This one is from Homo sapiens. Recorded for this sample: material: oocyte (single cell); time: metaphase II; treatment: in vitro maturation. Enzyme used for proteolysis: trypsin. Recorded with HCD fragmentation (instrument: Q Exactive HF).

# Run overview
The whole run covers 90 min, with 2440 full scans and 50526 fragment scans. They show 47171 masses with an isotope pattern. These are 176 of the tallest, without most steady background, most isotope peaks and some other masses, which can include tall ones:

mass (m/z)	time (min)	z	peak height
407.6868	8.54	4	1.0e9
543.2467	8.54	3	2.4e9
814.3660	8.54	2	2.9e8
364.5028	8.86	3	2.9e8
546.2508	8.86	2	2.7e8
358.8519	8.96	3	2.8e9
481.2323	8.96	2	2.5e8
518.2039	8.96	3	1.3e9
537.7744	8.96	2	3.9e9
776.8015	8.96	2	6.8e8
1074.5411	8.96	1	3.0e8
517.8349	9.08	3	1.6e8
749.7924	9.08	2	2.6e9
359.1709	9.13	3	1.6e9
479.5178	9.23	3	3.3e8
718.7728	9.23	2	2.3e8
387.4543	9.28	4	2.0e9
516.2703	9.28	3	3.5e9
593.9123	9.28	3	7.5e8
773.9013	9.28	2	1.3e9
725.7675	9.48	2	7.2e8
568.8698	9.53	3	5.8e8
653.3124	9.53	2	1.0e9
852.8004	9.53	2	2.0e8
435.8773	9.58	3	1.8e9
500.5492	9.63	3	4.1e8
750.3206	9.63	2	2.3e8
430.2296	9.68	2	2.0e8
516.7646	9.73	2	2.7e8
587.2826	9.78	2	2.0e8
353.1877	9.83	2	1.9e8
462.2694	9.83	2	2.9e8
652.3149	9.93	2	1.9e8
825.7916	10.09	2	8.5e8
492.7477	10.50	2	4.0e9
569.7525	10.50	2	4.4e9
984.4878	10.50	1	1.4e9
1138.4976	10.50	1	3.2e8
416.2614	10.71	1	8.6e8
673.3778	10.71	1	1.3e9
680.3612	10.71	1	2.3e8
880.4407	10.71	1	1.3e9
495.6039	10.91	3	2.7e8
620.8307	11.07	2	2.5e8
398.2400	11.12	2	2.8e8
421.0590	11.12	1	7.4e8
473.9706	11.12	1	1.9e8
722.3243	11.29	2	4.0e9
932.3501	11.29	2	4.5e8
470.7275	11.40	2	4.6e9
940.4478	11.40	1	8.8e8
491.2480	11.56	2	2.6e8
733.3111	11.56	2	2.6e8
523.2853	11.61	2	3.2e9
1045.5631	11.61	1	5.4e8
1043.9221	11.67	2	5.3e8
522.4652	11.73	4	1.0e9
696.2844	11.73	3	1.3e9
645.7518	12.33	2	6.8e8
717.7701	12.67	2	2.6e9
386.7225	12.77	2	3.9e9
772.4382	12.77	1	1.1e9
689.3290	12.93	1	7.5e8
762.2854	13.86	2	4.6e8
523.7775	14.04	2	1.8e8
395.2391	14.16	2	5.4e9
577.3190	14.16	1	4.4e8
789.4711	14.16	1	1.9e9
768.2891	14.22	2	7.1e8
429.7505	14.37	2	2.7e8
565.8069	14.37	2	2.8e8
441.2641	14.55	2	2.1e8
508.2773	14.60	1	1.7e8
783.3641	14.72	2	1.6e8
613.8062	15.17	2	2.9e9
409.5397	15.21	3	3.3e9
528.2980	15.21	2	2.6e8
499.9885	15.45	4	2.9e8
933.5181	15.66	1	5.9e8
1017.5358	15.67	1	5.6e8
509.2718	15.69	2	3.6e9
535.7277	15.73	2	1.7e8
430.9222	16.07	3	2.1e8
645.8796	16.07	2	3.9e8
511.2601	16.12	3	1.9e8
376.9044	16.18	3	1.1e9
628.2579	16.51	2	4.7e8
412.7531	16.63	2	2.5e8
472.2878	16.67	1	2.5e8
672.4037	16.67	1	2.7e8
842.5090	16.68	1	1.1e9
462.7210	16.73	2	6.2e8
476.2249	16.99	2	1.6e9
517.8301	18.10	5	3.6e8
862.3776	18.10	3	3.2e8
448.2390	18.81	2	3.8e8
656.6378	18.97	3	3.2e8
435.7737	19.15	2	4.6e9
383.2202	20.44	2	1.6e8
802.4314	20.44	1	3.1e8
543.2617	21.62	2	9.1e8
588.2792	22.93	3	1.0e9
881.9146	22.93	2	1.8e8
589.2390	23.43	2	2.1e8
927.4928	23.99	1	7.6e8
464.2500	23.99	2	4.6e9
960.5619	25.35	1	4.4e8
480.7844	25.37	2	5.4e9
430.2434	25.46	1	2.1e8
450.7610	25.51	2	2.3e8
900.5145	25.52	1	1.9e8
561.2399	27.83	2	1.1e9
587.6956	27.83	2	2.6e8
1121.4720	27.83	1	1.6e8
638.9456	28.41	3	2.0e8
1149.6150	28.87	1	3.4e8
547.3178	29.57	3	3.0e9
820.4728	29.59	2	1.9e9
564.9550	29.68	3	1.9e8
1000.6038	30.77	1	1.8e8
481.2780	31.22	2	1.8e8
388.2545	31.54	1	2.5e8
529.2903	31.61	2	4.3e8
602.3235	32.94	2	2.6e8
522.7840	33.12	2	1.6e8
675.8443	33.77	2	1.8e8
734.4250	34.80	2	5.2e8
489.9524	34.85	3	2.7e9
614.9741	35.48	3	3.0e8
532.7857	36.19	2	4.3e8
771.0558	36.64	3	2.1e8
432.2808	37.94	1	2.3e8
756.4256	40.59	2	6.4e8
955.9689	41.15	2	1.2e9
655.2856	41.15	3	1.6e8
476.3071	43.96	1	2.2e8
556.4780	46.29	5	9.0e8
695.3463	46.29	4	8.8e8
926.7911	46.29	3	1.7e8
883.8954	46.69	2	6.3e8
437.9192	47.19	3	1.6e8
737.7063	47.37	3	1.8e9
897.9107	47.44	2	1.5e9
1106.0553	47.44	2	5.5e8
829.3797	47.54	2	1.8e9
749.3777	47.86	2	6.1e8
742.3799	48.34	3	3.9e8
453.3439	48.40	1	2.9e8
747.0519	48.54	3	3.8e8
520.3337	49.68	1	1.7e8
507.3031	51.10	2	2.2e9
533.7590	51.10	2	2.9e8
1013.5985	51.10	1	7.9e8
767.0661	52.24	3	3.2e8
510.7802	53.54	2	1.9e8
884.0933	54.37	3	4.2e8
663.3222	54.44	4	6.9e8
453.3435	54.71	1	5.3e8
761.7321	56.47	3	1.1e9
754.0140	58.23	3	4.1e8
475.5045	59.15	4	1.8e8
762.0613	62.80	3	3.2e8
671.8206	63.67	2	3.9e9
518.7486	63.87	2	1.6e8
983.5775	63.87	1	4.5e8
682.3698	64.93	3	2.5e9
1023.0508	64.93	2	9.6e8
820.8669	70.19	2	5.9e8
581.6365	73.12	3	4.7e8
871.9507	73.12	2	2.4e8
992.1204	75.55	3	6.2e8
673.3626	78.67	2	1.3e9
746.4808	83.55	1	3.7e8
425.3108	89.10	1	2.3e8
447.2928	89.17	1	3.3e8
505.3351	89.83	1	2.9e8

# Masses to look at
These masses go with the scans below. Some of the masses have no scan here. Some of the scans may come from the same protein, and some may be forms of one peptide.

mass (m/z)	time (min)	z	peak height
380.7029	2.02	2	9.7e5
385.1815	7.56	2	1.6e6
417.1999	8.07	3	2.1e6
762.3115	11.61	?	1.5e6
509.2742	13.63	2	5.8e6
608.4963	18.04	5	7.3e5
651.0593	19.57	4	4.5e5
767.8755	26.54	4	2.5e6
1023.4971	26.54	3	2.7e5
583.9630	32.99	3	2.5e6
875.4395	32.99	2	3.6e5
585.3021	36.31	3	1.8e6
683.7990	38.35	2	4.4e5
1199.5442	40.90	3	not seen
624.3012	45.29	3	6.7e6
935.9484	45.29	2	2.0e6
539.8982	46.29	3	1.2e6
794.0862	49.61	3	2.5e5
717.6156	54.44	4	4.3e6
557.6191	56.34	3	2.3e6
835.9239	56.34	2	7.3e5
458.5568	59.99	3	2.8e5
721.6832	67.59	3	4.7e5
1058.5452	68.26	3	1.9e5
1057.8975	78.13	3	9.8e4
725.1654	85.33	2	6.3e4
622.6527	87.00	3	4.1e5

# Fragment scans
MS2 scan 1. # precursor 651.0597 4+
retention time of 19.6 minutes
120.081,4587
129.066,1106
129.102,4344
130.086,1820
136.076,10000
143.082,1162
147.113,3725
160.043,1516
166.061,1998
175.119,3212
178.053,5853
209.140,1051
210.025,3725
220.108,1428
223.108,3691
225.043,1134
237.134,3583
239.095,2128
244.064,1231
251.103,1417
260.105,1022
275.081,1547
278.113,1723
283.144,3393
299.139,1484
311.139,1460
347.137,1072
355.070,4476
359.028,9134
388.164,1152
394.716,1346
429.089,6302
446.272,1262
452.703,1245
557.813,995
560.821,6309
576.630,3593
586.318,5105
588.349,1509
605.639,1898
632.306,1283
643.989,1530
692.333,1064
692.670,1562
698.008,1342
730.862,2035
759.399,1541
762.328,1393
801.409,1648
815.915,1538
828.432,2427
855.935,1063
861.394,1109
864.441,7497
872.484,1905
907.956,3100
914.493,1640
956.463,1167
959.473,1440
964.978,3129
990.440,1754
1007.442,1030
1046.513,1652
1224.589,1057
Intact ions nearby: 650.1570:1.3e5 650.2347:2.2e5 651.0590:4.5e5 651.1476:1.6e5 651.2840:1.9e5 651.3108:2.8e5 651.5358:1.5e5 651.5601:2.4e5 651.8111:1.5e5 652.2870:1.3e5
Labelled peaks: 175.119 = y1 +R; 446.272 = y4 +GIT; 828.432 = y8; 959.473 = y9 +M; 1224.589 = y11 +QH; 730.862 = y13(2+) +HV; 815.915 = y15(2+) +GL; 864.441 = y16(2+) +P; 576.630 = y16(3+); 907.956 = y17(2+) +S; 605.639 = y17(3+); 964.978 = y18(2+) +N; 1046.513 = y19(2+) +Y; 698.008 = y19(3+); 129.066 = b2 +AG; 260.105 = b3 +M; 347.137 = b4 +S; 855.935 = y16-NH3(2+); 956.463 = y18-NH3(2+); 136.076 = immonium Y
Rank 1: AGMSYYNSPGLHVQHMGTSHGITR
Confidence in the match: 0.99
From: Coiled-coil domain-containing protein 6 (CCDC6, Q16204)

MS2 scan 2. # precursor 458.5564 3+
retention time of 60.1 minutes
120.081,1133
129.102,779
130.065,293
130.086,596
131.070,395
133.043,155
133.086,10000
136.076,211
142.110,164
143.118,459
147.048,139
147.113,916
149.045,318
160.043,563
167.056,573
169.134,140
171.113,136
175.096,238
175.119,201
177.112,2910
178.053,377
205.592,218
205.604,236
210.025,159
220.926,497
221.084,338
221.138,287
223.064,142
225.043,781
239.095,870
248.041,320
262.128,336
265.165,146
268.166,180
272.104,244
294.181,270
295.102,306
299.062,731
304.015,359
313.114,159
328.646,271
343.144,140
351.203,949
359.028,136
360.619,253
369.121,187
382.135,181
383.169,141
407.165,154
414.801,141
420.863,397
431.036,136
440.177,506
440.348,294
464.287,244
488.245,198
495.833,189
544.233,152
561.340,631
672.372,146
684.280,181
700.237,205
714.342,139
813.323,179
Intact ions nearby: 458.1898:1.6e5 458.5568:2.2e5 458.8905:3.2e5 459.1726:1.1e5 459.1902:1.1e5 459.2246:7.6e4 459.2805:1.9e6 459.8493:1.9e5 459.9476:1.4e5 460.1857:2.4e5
Labelled peaks: 147.113 = y1 +K; 700.237 = y5; 813.323 = y6 +L; 407.165 = y6(2+); 420.863 = y10(3+); 561.340 = b5; 129.102 = y1-H2O; 130.086 = y1-NH3; 120.081 = immonium F
Rank 1: LFKTALEEEIK with an iron(III) ion in place of three protons (+52.911 Da); the site is not settled
Confidence in the match: 0.40
Next best: another sequence or form (prob. 0.60)
From: Ras GTPase-activating-like protein IQGAP2 (IQGAP2, Q13576), if the peptide is right

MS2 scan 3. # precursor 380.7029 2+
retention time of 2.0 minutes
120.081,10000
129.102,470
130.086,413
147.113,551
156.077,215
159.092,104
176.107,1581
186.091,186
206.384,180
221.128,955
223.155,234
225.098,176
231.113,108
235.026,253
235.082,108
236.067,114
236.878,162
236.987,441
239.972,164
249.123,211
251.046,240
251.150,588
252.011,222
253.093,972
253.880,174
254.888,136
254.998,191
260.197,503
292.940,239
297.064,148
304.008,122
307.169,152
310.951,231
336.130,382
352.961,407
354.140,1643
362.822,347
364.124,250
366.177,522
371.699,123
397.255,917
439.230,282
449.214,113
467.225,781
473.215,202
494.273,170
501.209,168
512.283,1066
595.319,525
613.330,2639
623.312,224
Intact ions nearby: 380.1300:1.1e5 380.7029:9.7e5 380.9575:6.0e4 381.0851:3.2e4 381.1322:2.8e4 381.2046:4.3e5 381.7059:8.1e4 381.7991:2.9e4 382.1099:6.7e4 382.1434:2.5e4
Labelled peaks: -
Rank 1: unknown

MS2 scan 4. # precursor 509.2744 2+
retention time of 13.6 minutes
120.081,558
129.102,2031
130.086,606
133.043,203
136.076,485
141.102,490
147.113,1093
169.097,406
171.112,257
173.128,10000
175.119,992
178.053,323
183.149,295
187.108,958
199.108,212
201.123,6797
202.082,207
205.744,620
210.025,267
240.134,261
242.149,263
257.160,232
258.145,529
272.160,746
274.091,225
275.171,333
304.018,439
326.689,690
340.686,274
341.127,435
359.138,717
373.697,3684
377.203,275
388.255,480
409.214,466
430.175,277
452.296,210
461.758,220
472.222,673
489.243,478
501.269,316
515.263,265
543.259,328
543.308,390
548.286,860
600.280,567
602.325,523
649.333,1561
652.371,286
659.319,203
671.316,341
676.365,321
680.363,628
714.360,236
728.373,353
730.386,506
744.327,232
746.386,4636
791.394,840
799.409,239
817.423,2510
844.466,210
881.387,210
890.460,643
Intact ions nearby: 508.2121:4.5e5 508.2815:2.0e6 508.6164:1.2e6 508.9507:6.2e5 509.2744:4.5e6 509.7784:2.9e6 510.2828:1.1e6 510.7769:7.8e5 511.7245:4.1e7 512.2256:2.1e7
Labelled peaks: 147.113 = y1 +K; 275.171 = y2 +Q; 388.255 = y3 +L; 548.286 = y4 +C[+57.0215]; 649.333 = y5 +T; 746.386 = y6 +P; 373.697 = y6(2+); 817.423 = y7 +A; 409.214 = y7(2+); 201.123 = b2 +SL; 272.160 = b3 +A; 129.102 = y1-H2O; 130.086 = y1-NH3; 257.160 = y2-H2O; 258.145 = y2-NH3; 728.373 = y6-H2O; 799.409 = y7-H2O; 173.128 = a2; 141.102 = int. AP-CO; 169.097 = int. AP; 171.112 = int. PT-CO; 199.108 = int. PT; 242.149 = int. LQ; 341.127 = int. PTC[+57.0215]-H2O; 359.138 = int. PTC[+57.0215]; 430.175 = int. APTC[+57.0215]; 472.222 = int. PTC[+57.0215]L; 600.280 = int. PTC[+57.0215]LQ; 133.043 = immonium C(cam)
Rank 1: SLAPTC[+57.0215]LQK
Confidence in the match: 0.99
From: Astacin-like metalloendopeptidase (ASTL, Q6HA08)

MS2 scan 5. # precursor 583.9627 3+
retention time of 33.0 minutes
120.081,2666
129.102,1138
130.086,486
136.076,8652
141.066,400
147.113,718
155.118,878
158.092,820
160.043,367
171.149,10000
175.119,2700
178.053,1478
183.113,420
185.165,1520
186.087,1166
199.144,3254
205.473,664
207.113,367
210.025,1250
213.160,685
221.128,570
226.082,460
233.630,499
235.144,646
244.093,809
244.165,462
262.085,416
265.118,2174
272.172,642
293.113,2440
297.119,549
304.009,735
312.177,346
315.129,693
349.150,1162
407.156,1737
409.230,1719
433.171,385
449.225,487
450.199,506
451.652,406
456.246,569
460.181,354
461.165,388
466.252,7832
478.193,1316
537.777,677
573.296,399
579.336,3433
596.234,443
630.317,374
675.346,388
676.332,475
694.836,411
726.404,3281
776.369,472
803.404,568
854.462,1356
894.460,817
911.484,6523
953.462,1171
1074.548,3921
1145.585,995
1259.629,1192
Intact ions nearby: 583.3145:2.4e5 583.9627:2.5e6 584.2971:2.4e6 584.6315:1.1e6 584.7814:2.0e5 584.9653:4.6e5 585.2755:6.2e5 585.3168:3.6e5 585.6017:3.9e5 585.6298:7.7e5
Labelled peaks: 175.119 = y1 +R; 312.177 = y2 +H; 409.230 = y3 +P; 466.252 = y4 +G; 233.630 = y4(2+); 579.336 = y5 +I; 726.404 = y6 +F; 854.462 = y7 +Q; 911.484 = y8 +G; 456.246 = y8(2+); 1074.548 = y9 +Y; 537.777 = y9(2+); 1145.585 = y10 +A; 573.296 = y10(2+); 1259.629 = y11 +N; 630.317 = y11(2+); 694.836 = y12(2+) +E; 776.369 = y13(2+) +Y; 199.144 = b2 +VV; 676.332 = b6; 158.092 = y1-NH3; 449.225 = y4-NH3; 894.460 = y8-NH3; 171.149 = a2; 186.087 = int. NA; 226.082 = int. EN-H2O; 244.093 = int. EN; 265.118 = int. YE-CO; 293.113 = int. YE; 297.119 = int. ENA-H2O; 315.129 = int. ENA; 349.150 = int. NAY; 407.156 = int. YEN; 478.193 = int. YENA; 120.081 = immonium F; 136.076 = immonium Y
Rank 1: VVYENAYGQFIGPHR
Confidence in the match: 0.99
From: Thioredoxin reductase 1, cytoplasmic (TXNRD1, Q16881)

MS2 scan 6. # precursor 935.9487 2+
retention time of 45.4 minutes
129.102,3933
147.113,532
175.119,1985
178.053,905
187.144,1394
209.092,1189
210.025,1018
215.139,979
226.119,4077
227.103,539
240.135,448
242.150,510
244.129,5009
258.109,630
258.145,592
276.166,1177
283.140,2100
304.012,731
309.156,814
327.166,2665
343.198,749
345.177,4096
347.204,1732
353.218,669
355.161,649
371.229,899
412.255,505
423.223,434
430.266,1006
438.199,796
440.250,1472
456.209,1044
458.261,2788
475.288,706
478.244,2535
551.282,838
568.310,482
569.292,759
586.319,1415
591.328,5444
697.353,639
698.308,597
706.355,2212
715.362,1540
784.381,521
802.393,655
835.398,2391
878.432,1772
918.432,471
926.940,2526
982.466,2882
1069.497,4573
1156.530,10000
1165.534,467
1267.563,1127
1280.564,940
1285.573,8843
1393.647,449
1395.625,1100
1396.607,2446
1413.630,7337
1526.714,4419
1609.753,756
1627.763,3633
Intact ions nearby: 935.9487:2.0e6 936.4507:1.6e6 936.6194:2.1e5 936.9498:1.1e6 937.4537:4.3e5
Labelled peaks: 175.119 = y1 +R; 276.166 = y2 +T; 347.204 = y3 +A; 478.244 = y4 +M; 591.328 = y5 +I; 706.355 = y6 +D; 835.398 = y7 +E; 982.466 = y8 +F; 1069.497 = y9 +S; 1156.530 = y10 +S; 1285.573 = y11 +E; 1413.630 = y12 +Q; 1526.714 = y13 +L; 1627.763 = y14 +T; 878.432 = y15(2+) +K; 244.129 = b2 +DK; 345.177 = b3 +T; 458.261 = b4 +L; 586.319 = b5 +Q; 715.362 = b6 +E; 802.393 = b7 +S; 1165.534 = b10 +SFE; 1280.564 = b11 +D; 1393.647 = b12 +I; 1267.563 = y11-H2O; 1395.625 = y12-H2O; 1396.607 = y12-NH3; 698.308 = y12-H2O(2+); 1609.753 = y14-H2O; 226.119 = b2-H2O; 227.103 = b2-NH3; 327.166 = b3-H2O; 440.250 = b4-H2O; 568.310 = b5-H2O; 569.292 = b5-NH3; 697.353 = b6-H2O; 784.381 = b7-H2O; 430.266 = a4; 926.940 = prec-H2O(2+); 187.144 = int. TL-CO; 215.139 = int. TL; 242.150 = int. LQ; 258.109 = int. QE; 343.198 = int. TLQ
Rank 1: DKTLQESSFEDIMATR
Confidence in the match: 0.99
From: Transducin-like enhancer protein 6 (TLE6, Q9H808)

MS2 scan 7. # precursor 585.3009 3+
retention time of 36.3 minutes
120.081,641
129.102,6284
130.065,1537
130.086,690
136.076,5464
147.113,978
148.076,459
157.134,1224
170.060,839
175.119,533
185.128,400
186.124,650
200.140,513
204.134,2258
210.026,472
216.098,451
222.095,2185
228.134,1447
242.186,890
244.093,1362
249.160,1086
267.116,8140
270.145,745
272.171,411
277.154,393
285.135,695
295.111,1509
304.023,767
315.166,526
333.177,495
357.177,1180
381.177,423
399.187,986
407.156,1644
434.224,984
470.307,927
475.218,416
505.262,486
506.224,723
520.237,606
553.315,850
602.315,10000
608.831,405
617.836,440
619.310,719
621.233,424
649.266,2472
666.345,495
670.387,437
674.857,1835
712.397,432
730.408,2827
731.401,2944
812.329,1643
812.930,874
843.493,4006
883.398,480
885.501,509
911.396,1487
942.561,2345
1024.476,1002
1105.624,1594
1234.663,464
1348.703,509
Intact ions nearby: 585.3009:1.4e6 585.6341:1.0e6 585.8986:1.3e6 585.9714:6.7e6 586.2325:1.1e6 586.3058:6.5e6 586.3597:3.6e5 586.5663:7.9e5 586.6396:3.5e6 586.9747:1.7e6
Labelled peaks: -
Rank 1: not identified

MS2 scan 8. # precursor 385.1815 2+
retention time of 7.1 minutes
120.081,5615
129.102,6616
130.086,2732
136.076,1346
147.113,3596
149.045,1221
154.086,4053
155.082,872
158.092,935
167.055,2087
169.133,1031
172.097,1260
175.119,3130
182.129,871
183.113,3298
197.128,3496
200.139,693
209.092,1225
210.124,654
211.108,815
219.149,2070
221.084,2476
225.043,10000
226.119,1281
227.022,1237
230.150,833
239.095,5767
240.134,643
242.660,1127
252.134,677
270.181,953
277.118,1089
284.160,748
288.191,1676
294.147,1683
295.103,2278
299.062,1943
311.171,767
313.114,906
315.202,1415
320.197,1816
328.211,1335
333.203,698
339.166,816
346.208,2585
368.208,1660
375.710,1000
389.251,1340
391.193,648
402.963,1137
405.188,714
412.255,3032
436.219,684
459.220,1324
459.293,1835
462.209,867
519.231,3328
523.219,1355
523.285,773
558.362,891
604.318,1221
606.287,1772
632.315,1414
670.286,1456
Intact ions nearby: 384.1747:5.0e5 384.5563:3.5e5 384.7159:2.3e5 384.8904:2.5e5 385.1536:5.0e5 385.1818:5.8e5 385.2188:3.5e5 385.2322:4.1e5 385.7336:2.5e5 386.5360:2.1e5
Labelled peaks: 294.147 = y2 +FQ; 670.286 = y6; 405.188 = b4; 277.118 = y2-NH3; 606.287 = y6-CH4SO; 240.134 = b3-H2O; 230.150 = a3; 120.081 = immonium F
Rank 1: VASM[+15.9949]AFQ
Confidence in the match: 0.45
Next best: another sequence or form (prob. 0.55)
From: Polycystin-1 (PKD1, P98161), if the peptide is right

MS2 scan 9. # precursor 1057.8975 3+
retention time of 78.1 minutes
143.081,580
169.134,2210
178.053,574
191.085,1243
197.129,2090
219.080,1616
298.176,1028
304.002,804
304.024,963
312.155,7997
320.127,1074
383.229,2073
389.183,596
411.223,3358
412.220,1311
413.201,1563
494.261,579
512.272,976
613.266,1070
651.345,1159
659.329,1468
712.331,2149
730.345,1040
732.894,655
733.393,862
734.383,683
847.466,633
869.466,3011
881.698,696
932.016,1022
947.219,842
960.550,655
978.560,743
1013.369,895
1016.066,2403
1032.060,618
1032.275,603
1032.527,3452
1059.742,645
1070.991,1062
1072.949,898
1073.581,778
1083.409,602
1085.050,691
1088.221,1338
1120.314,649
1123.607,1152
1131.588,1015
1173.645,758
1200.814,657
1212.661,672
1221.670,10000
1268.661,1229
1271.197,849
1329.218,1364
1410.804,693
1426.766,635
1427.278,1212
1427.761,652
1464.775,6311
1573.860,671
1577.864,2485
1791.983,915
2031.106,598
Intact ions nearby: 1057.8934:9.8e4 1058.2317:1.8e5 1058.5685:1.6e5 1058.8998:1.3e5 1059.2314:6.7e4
Labelled peaks: 659.329 = y5; 869.466 = y7 +PL; 1032.527 = y8 +Y; 1131.588 = y9 +V; 1268.661 = y10 +H; 1464.775 = y12 +PV; 732.894 = y12(2+); 1577.864 = y13 +L; 1791.983 = y15 +TI; 932.016 = y16(2+) +A; 2031.106 = y18 +PA; 1016.066 = y18(2+); 1123.607 = y20(2+) +TN; 1221.670 = y22(2+) +PV; 1271.197 = y23(2+) +V; 1426.766 = y26(2+) +PVD; 219.080 = b2 +SM; 320.127 = b3 +T; 730.345 = b7; 1212.661 = y22-H2O(2+); 613.266 = b6-H2O; 712.331 = b7-H2O; 191.085 = a2; 143.081 = int. AA; 169.134 = int. PV-CO; 197.129 = int. PV; 298.176 = int. TPV; 312.155 = int. PVD; 411.223 = int. PVDV; 412.220 = int. PVTN; 413.201 = int. TPVD; 733.393 = y12(2+) M+1; 1427.278 = y26(2+) M+1
Rank 1: SMTPVDVPVTNPAATILPVHVYPLPQQMR
Confidence in the match: 0.99
From: Caprin-2 (CAPRIN2, Q6IMN6)

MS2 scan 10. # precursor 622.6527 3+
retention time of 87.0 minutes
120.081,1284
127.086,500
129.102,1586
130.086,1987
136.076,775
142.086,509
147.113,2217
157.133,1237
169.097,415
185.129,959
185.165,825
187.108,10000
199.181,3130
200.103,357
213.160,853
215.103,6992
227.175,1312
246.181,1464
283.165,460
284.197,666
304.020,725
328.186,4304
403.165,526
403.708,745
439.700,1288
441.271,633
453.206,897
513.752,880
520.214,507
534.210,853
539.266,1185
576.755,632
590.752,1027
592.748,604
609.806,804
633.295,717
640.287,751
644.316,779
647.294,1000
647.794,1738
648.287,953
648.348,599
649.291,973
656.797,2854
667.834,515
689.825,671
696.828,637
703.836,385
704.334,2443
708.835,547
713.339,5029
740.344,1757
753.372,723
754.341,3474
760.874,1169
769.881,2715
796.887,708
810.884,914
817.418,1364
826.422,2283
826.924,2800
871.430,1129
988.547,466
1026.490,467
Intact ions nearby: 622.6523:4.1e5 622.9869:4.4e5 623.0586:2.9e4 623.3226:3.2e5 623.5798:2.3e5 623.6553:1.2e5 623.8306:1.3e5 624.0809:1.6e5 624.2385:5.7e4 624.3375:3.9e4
Labelled peaks: 147.113 = y1 +K; 246.181 = y2 +V; 988.547 = y9; 656.797 = y13(2+); 713.339 = y14(2+) +L; 769.881 = y15(2+) +I; 826.422 = y16(2+) +L; 215.103 = b2 +DV; 328.186 = b3 +L; 441.271 = b4 +I; 129.102 = y1-H2O; 130.086 = y1-NH3; 647.794 = y13-H2O(2+); 648.287 = y13-NH3(2+); 704.334 = y14-H2O(2+); 760.874 = y15-H2O(2+); 817.418 = y16-H2O(2+); 187.108 = a2; 185.165 = int. VL-CO; 199.181 = int. LI-CO; 213.160 = int. VL; 227.175 = int. LI; 284.197 = int. ILG; 403.165 = int. LC[+57.0215]E; 826.924 = y16(2+) M+1
Rank 1: DVLILGGGDGGILC[+57.0215]EIVK plus a potassium ion in place of a proton (+37.956 Da), site not determined
Confidence in the match: 0.40
Next best: another sequence or form (prob. 0.60)
From: Spermine synthase (SMS, P52788), if the peptide is right

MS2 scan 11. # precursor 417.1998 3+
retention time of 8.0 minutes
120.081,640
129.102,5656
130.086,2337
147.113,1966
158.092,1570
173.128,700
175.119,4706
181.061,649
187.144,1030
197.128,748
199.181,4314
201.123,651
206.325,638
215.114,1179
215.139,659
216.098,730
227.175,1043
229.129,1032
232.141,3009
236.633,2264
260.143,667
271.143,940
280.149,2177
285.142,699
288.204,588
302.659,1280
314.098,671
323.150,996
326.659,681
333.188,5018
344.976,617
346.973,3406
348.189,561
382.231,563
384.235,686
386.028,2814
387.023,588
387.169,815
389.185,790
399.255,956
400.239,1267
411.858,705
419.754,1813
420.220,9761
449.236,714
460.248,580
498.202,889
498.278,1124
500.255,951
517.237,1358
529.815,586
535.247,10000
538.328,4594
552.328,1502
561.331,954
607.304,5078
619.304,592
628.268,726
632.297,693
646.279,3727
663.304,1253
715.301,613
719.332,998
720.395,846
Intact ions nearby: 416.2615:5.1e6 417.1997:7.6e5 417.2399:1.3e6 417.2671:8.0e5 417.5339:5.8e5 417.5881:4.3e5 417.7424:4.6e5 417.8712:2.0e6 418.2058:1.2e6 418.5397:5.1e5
Labelled peaks: 175.119 = y1 +R; 232.141 = y2 +G; 333.188 = y3 +T; 420.220 = y4 +S; 535.247 = y5 +D; 663.304 = y6 +Q; 387.169 = b3 +M[+15.9949]KE[-18.0106]; 500.255 = b4 +L; 158.092 = y1-NH3; 215.114 = y2-NH3; 517.237 = y5-H2O; 646.279 = y6-NH3; 323.150 = y6-H2O(2+); 285.142 = b5-H2O(2+); 173.128 = int. LS-CO; 201.123 = int. LS; 216.098 = int. SQ
Rank 1: M[+15.9949]KE[-18.0106]LSQDSTGR
Confidence in the match: 0.45
Next best: M[+15.9949]KELS[-18.0106]QDSTGR (prob. 0.45); another sequence or form (prob. 0.10)
The peaks do not settle the modification site.
From: Spermine synthase (SMS, P52788)

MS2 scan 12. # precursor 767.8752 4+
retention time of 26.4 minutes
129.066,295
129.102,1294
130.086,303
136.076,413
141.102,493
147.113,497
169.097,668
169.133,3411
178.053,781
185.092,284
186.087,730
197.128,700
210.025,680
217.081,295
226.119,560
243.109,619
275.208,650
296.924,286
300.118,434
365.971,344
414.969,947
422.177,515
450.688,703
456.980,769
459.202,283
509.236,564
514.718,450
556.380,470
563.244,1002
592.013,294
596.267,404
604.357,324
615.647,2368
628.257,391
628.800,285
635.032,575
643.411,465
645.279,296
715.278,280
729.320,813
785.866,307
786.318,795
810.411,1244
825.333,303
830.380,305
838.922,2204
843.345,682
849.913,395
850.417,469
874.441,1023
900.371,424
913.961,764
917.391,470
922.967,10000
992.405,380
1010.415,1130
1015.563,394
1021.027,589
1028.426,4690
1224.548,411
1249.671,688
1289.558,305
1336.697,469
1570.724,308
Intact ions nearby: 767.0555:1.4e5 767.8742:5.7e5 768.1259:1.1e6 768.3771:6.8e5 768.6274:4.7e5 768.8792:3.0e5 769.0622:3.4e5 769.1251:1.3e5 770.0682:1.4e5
Labelled peaks: 147.113 = y1 +K; 275.208 = y2 +K; 556.380 = y5 +PAL; 643.411 = y6 +S; 1015.563 = y9 +GWE; 1249.671 = y11 +PH; 1336.697 = y12 +S; 810.411 = y15(2+) +PGE; 838.922 = y16(2+) +G; 874.441 = y17(2+) +A; 922.967 = y18(2+) +P; 615.647 = y18(3+); 1021.027 = y20(2+) +PV; 185.092 = b2 +SP; 300.118 = b3 +D; 628.257 = b7; 786.318 = b9 +SA; 843.345 = b10 +G; 900.371 = b11 +G; 1028.426 = b12 +Q; 1224.548 = b14 +PV; 129.102 = y1-H2O; 130.086 = y1-NH3; 913.961 = y18-H2O(2+); 825.333 = b10-H2O; 1010.415 = b12-H2O; 129.066 = int. AG; 141.102 = int. PA-CO; 169.097 = int. PA; 169.133 = int. PV-CO; 186.087 = int. GQ; 197.128 = int. PV; 217.081 = int. ES; 226.119 = int. QP; 243.109 = int. GGQ; 509.236 = int. PAGPGE
Rank 1: SPDPSGSSAGGQPVPAGPGESPHGWESPALKK
Confidence in the match: 0.95
From: Astacin-like metalloendopeptidase (ASTL, Q6HA08)

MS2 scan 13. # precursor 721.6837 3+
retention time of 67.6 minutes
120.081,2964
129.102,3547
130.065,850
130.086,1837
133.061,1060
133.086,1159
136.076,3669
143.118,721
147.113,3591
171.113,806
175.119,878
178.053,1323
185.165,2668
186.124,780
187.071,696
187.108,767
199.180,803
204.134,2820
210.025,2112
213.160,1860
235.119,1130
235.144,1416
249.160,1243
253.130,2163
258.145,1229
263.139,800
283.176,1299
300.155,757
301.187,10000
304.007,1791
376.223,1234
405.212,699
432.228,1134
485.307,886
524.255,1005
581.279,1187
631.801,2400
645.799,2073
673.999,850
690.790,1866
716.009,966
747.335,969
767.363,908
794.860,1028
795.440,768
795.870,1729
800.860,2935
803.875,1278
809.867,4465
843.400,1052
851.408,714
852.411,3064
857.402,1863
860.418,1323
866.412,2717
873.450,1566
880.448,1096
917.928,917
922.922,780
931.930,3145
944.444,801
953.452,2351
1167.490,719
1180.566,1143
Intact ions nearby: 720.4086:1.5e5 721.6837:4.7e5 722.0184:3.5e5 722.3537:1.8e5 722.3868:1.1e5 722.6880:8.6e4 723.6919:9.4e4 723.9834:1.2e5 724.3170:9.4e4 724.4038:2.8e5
Labelled peaks: 147.113 = y1 +K; 204.134 = y2 +G; 301.187 = y3 +P; 432.228 = y4 +M; 873.450 = y9; 690.790 = y13(2+); 747.335 = y14(2+) +L; 803.875 = y15(2+) +I; 860.418 = y16(2+) +L; 953.452 = y18(2+) +GE; 258.145 = b3 +SGL; 129.102 = y1-H2O; 130.086 = y1-NH3; 186.124 = y2-H2O; 187.108 = y2-NH3; 283.176 = y3-H2O; 851.408 = y16-H2O(2+); 944.444 = y18-H2O(2+); 716.009 = prec-NH3(3+); 300.155 = int. LGE
Rank 1: SGLGELILPENEPGSSIMPGK with a calcium ion in place of two protons (+37.947 Da) (unlocalised)
Confidence in the match: 0.90
From: Fumarate hydratase, mitochondrial (FH, P07954)

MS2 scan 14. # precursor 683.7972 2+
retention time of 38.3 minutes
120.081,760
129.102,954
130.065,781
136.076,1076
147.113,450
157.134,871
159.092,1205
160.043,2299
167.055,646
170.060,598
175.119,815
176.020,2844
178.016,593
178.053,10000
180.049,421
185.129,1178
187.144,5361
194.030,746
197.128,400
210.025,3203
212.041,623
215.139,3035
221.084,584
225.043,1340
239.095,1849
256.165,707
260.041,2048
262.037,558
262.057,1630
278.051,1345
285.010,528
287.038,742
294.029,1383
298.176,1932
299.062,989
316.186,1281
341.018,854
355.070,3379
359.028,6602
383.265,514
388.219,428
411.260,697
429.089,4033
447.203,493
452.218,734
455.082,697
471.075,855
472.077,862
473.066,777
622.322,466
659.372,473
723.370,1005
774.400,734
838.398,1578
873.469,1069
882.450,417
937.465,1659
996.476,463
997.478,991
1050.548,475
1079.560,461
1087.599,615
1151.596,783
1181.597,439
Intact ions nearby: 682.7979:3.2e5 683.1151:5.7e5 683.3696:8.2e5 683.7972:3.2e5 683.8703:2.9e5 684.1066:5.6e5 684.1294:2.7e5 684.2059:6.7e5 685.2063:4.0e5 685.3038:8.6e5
Labelled peaks: -
Rank 1: no confident match
A peptide near this m/z would explain some peaks: TLTIVDTGIGM[+15.9949]TK/2 at m/z 683.37, with 147.113 = y1; 215.139 = b2; 316.186 = b3; 452.218 = y4; 622.322 = y6; 723.370 = y7; 838.398 = y8; 937.465 = y9; 1050.548 = y10; 1151.596 = y11

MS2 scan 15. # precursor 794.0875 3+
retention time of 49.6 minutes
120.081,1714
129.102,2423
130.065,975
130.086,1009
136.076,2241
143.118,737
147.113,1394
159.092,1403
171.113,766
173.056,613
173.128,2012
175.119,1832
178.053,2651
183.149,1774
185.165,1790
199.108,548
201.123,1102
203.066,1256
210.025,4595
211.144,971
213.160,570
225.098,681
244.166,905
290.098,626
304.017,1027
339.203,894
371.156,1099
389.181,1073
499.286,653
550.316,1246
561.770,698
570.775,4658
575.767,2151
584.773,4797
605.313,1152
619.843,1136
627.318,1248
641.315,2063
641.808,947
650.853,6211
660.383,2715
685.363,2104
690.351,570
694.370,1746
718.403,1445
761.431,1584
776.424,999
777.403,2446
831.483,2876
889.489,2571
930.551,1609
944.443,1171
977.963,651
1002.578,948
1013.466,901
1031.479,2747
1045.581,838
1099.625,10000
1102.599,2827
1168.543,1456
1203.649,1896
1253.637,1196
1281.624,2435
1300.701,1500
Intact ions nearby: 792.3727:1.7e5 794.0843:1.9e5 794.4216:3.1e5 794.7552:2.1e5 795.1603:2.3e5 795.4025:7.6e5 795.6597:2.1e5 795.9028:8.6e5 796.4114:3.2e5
Labelled peaks: 175.119 = y1 +R; 660.383 = y6; 761.431 = y7 +T; 889.489 = y8 +Q; 1002.578 = y9 +I; 1099.625 = y10 +P; 550.316 = y10(2+); 694.370 = y18(3+); 171.113 = b2 +VA; 944.443 = b8; 1031.479 = b9 +S; 1168.543 = b10 +H; 584.773 = b10(2+); 1281.624 = b11 +L; 641.315 = b11(2+); 1013.466 = b9-H2O; 575.767 = b10-H2O(2+); 143.118 = a2; 339.203 = int. PIQ; 120.081 = immonium F
Rank 1: VAEDRFPESHLPIQTPGAFLR
Confidence in the match: 0.99
From: Transducin-like enhancer protein 6 (TLE6, Q9H808)

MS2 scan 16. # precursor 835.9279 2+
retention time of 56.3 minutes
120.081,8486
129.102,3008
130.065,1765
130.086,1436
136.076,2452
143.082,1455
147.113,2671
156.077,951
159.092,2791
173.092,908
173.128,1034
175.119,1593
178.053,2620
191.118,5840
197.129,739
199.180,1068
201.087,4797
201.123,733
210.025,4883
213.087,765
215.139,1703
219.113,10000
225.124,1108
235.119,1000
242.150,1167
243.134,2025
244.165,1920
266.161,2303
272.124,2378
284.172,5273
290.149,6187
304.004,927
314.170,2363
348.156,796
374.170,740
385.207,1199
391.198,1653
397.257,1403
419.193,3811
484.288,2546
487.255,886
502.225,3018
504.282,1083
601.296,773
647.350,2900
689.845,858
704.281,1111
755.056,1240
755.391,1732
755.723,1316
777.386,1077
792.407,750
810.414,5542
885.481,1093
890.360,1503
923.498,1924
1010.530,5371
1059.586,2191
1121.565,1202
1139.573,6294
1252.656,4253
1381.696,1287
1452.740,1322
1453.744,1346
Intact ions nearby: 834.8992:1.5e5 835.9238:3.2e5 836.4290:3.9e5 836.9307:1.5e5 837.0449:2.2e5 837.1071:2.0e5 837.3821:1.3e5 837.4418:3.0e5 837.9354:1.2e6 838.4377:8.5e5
Labelled peaks: 147.113 = y1 +K; 284.172 = y2 +H; 397.257 = y3 +L; 484.288 = y4 +S; 647.350 = y5 +Y; 810.414 = y6 +Y; 923.498 = y7 +I; 1010.530 = y8 +S; 1139.573 = y9 +E; 1252.656 = y10 +L; 1381.696 = y11 +E; 1452.740 = y12 +A; 219.113 = b2 +FA; 290.149 = b3 +A; 419.193 = b4 +E; 129.102 = y1-H2O; 130.086 = y1-NH3; 266.161 = y2-H2O; 792.407 = y6-H2O; 1121.565 = y9-H2O; 191.118 = a2; 391.198 = a4; 143.082 = int. AA; 173.092 = int. AE-CO; 173.128 = int. SI-CO; 201.087 = int. AE; 201.123 = int. SI; 215.139 = int. EL-CO; 225.124 = int. EL-H2O; 243.134 = int. EL; 272.124 = int. AAE; 314.170 = int. AEL; 385.207 = int. AAEL; 120.081 = immonium F; 136.076 = immonium Y; 1453.744 = y12 M+1
Rank 1: FAAELESIYYSLHK
Confidence in the match: 0.99
From: Transducin-like enhancer protein 6 (TLE6, Q9H808)

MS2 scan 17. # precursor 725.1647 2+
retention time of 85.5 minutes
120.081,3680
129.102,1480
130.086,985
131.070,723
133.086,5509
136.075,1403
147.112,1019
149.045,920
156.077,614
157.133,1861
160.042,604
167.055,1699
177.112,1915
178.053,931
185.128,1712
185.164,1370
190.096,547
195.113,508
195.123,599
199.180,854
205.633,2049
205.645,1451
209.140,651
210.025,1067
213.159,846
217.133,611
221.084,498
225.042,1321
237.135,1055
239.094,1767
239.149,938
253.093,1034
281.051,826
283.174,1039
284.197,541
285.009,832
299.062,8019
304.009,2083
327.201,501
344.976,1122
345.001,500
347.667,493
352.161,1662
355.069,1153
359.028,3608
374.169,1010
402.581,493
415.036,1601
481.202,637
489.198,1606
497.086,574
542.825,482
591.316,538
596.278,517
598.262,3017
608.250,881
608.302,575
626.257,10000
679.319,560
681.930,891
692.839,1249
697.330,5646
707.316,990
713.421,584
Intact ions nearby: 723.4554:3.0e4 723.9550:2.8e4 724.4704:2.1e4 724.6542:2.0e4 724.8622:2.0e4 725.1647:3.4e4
Labelled peaks: -
Rank 1: no peptide assigned

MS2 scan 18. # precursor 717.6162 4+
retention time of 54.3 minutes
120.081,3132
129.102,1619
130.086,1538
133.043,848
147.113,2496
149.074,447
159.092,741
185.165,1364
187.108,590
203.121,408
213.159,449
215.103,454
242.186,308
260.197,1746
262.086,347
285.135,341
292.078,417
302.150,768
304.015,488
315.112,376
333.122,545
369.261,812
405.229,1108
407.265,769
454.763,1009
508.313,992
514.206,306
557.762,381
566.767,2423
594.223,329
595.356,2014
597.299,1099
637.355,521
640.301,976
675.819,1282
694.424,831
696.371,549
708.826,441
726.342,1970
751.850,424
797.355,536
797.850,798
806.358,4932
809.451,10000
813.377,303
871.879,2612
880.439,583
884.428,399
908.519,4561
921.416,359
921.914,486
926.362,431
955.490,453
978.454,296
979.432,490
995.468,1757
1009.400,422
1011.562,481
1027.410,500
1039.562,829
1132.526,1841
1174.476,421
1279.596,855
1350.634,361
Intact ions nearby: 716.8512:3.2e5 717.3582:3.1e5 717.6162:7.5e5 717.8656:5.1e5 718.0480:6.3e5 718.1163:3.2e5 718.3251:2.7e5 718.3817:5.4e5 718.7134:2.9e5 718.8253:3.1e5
Labelled peaks: -
Rank 1: not identified

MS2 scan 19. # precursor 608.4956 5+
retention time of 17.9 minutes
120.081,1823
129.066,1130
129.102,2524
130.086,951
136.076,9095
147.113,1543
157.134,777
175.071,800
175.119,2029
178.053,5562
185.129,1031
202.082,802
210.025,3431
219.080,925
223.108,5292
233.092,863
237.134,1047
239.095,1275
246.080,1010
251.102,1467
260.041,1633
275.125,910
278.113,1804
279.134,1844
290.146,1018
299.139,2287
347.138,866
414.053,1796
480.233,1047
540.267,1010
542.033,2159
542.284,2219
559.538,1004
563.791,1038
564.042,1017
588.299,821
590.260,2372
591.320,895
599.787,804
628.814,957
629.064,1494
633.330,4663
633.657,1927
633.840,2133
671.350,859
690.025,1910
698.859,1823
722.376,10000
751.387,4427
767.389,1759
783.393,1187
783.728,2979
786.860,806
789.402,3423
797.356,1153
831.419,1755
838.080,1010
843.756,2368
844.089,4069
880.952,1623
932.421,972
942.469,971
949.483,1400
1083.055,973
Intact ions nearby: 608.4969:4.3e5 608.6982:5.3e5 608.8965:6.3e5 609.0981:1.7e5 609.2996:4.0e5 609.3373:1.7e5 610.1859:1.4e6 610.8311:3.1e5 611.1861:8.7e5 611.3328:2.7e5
Relative to scan 1, the neutral mass is about 437.23 Da heavier. Shared peaks include that scan's b2, b4 and y1. Moved by the same mass, divided by the ion's charge: scan 1's y13(2+) to 949.483 (y17(2+) here), y16(2+) to 1083.055 (y20(2+) here), y16(3+) to 722.376 (y20(3+) here), y17(3+) to 751.387 (y21(3+) here), y19(3+) to 843.756 (y23(3+) here).
Labelled peaks: 175.119 = y1 +R; 698.859 = y13(2+); 767.389 = y14(2+) +H; 831.419 = y15(2+) +Q; 880.952 = y16(2+) +V; 949.483 = y17(2+) +H; 690.025 = y19(3+) +GL; 1083.055 = y20(2+) +P; 722.376 = y20(3+); 751.387 = y21(3+) +S; 789.402 = y22(3+) +N; 843.756 = y23(3+) +Y; 129.066 = b2 +AG; 347.138 = b4 +MS; 136.076 = immonium Y; 844.089 = y23(3+) M+1
Rank 1: AGMSYYNSPGLHVQHMGTSHGITRPSPR
Confidence in the match: 0.99
From: Coiled-coil domain-containing protein 6 (CCDC6, Q16204)

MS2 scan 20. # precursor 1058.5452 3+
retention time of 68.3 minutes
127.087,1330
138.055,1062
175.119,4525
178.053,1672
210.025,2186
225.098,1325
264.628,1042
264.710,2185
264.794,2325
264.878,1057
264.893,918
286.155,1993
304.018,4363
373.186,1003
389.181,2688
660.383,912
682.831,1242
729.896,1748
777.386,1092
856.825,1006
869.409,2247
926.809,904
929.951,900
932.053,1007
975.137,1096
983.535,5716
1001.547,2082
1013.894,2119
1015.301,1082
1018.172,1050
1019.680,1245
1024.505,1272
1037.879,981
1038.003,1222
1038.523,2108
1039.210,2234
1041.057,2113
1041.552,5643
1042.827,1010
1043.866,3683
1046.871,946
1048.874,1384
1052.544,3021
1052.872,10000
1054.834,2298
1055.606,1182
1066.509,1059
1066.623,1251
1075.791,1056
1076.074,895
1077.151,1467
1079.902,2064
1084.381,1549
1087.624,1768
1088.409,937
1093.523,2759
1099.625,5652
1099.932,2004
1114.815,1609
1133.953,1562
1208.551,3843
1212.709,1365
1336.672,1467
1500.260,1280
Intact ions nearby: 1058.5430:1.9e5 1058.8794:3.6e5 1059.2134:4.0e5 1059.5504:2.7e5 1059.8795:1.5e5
Labelled peaks: 175.119 = y1 +R; 660.383 = y6; 1099.625 = y10; 1212.709 = y11 +L; 983.535 = y17(2+); 1041.057 = y18(2+) +D; 286.155 = b2 +VW; 373.186 = b3 +S; 1093.523 = b10; 1208.551 = b11 +D; 682.831 = b12(2+) +R; 869.409 = b15(2+) +FPE; 1038.003 = b18(2+) +SHL; 1500.260 = b27(2+); 1052.544 = prec-H2O(3+); 1052.872 = prec-NH3(3+)
Rank 1: VWSLTGQVAEDRFPESHLPIQTPGAFLR with a sodium ion in place of a proton (+21.982 Da); the site is not settled
Confidence in the match: 0.40
Next best: another sequence or form (prob. 0.60)
From: Transducin-like enhancer protein 6 (TLE6, Q9H808), if the peptide is right

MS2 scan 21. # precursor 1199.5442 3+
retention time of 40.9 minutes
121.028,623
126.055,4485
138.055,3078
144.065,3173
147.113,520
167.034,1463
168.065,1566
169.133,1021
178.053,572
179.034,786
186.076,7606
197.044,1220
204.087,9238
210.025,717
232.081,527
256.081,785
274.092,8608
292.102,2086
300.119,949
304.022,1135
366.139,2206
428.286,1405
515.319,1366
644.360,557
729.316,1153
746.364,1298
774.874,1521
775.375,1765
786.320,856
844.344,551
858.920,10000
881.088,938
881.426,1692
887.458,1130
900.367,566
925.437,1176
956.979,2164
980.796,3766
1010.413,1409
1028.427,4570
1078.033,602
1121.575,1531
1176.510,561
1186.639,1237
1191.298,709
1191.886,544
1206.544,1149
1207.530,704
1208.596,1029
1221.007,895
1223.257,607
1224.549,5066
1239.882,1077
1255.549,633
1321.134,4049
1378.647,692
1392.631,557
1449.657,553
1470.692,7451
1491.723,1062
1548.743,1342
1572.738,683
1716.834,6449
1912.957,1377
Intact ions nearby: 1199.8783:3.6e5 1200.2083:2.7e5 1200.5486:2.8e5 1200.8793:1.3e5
Labelled peaks: 147.113 = y1 +K; 428.286 = y4 +PAL; 515.319 = y5 +S; 644.360 = y6 +E; 887.458 = y8 +GW; 1121.575 = y10 +PH; 1208.596 = y11 +S; 1491.723 = y14 +PGE; 746.364 = y14(2+); 1548.743 = y15 +G; 774.874 = y15(2+); 1716.834 = y17 +PA; 858.920 = y17(2+); 1912.957 = y19 +PV; 956.979 = y19(2+); 1078.033 = y22(2+) +GGQ; 1321.134 = y28(2+); 881.088 = y28(3+); 1378.647 = y29(2+) +D; 300.119 = b3 +SPD; 786.320 = b9; 900.367 = b11 +GG; 1028.427 = b12 +Q; 1224.549 = b14 +PV; 1392.631 = b16 +PA; 1449.657 = b17 +G; 1010.413 = b12-H2O; 1206.544 = b14-H2O; 1207.530 = b14-NH3; 138.055 = HexNAc fragment oxonium; 144.065 = HexNAc fragment oxonium; 168.065 = HexNAc-2H2O oxonium; 186.076 = HexNAc-H2O oxonium; 204.087 = HexNAc oxonium; 274.092 = NeuAc-H2O oxonium; 292.102 = NeuAc oxonium; 366.139 = HexHexNAc oxonium; 980.796 = Y0(3+); 1470.692 = Y0(2+); 775.375 = y15(2+) M+1; 881.426 = y28(3+) M+1
Rank 1: SPDPSGSSAGGQPVPAGPGESPHGWESPALK plus O-linked sugar of composition HexNAc1Hex1NeuAc1 (+656.228 Da), site not determined
Confidence in the match: 0.90
From: Astacin-like metalloendopeptidase (ASTL, Q6HA08)

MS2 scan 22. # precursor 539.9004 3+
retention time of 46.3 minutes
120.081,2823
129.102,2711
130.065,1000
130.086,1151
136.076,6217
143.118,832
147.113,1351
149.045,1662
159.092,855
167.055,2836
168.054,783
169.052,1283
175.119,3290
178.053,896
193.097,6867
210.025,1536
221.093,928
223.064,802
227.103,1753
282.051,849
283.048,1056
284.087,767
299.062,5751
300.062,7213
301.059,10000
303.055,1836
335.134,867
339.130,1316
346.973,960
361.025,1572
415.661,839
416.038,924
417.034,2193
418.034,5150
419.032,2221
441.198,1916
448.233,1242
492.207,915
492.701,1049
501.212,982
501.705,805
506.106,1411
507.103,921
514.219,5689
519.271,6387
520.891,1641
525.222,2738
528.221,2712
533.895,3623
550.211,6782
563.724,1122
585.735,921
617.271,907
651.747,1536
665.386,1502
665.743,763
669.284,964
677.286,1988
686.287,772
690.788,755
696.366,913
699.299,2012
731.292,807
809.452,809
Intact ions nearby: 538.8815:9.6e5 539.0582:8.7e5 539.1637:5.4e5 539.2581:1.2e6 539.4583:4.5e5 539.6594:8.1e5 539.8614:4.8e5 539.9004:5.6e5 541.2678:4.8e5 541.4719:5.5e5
Labelled peaks: 175.119 = y1 +R; 448.233 = y3 +C[+57.0215]L; 519.271 = y4 +A; 492.701 = y9(2+); 585.735 = y10(2+) +W; 699.299 = y12(2+) +NI; 520.891 = y13(3+) +Y; 221.093 = b2 +GY; 335.134 = b3 +N; 690.788 = y12-NH3(2+); 617.271 = b5-NH3; 193.097 = a2; 533.895 = prec-H2O(3+); 136.076 = immonium Y; 159.092 = immonium W
Rank 1: GYNIWTGGPDAC[+57.0215]LR, carrying a potassium ion in place of a proton (+37.956 Da) at an undetermined site
Confidence in the match: 0.90
From: Transducin-like enhancer protein 6 (TLE6, Q9H808)

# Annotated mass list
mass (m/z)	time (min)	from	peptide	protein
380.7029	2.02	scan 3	unknown	-
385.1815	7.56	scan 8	VASM[+15.9949]AFQ (only a guess)	PKD1, if the peptide is right
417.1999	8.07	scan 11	M[+15.9949]KE[-18.0106]LSQDSTGR (site uncertain)	SMS
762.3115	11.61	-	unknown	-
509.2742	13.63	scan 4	SLAPTC[+57.0215]LQK	ASTL
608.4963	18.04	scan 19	AGMSYYNSPGLHVQHMGTSHGITRPSPR	CCDC6
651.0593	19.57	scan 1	AGMSYYNSPGLHVQHMGTSHGITR	CCDC6
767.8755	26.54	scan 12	SPDPSGSSAGGQPVPAGPGESPHGWESPALKK	ASTL
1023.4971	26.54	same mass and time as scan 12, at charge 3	SPDPSGSSAGGQPVPAGPGESPHGWESPALKK	ASTL
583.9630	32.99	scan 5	VVYENAYGQFIGPHR	TXNRD1
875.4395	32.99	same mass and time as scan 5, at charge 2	VVYENAYGQFIGPHR	TXNRD1
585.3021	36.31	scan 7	unknown	-
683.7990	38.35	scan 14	unknown	-
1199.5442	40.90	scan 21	SPDPSGSSAGGQPVPAGPGESPHGWESPALK with O-linked sugar of composition HexNAc1Hex1NeuAc1 (+656.228 Da); the site is not settled	ASTL
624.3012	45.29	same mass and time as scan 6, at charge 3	DKTLQESSFEDIMATR	TLE6
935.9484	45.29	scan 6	DKTLQESSFEDIMATR	TLE6
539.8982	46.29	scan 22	GYNIWTGGPDAC[+57.0215]LR with a potassium ion in place of a proton (+37.956 Da) (unlocalised)	TLE6
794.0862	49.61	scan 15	VAEDRFPESHLPIQTPGAFLR	TLE6
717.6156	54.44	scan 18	unknown	-
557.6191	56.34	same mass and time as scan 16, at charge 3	FAAELESIYYSLHK	TLE6
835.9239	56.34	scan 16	FAAELESIYYSLHK	TLE6
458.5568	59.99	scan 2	LFKTALEEEIK + an iron(III) ion in place of three protons (+52.911 Da) (site open) (only a guess)	IQGAP2, if the peptide is right
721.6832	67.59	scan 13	SGLGELILPENEPGSSIMPGK, carrying a calcium ion in place of two protons (+37.947 Da) at an undetermined site	FH
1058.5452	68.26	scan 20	VWSLTGQVAEDRFPESHLPIQTPGAFLR with a sodium ion in place of a proton (+21.982 Da) (unlocalised) (only a guess)	TLE6, if the peptide is right
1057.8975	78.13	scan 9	SMTPVDVPVTNPAATILPVHVYPLPQQMR	CAPRIN2
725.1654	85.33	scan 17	unknown	-
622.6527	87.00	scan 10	DVLILGGGDGGILC[+57.0215]EIVK with a potassium ion in place of a proton (+37.956 Da); the site is not settled (only a guess)	SMS, if the peptide is right

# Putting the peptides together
- Scans 1 and 19: 2 peptides of Coiled-coil domain-containing protein 6 (CCDC6, Q16204). These scans cover residues 388-415 of its 474 residues.
- Scans 4, 12 and 21: 3 peptides of Astacin-like metalloendopeptidase (ASTL, Q6HA08). These scans cover residues 167-175 and 322-353 of its 431 residues.
- Scans 6, 15, 16 and 22: 4 peptides of Transducin-like enhancer protein 6 (TLE6, Q9H808). These scans cover residues 50-63, 112-127, 318-338 and 431-444 of its 572 residues. Scan 20 may belong here too.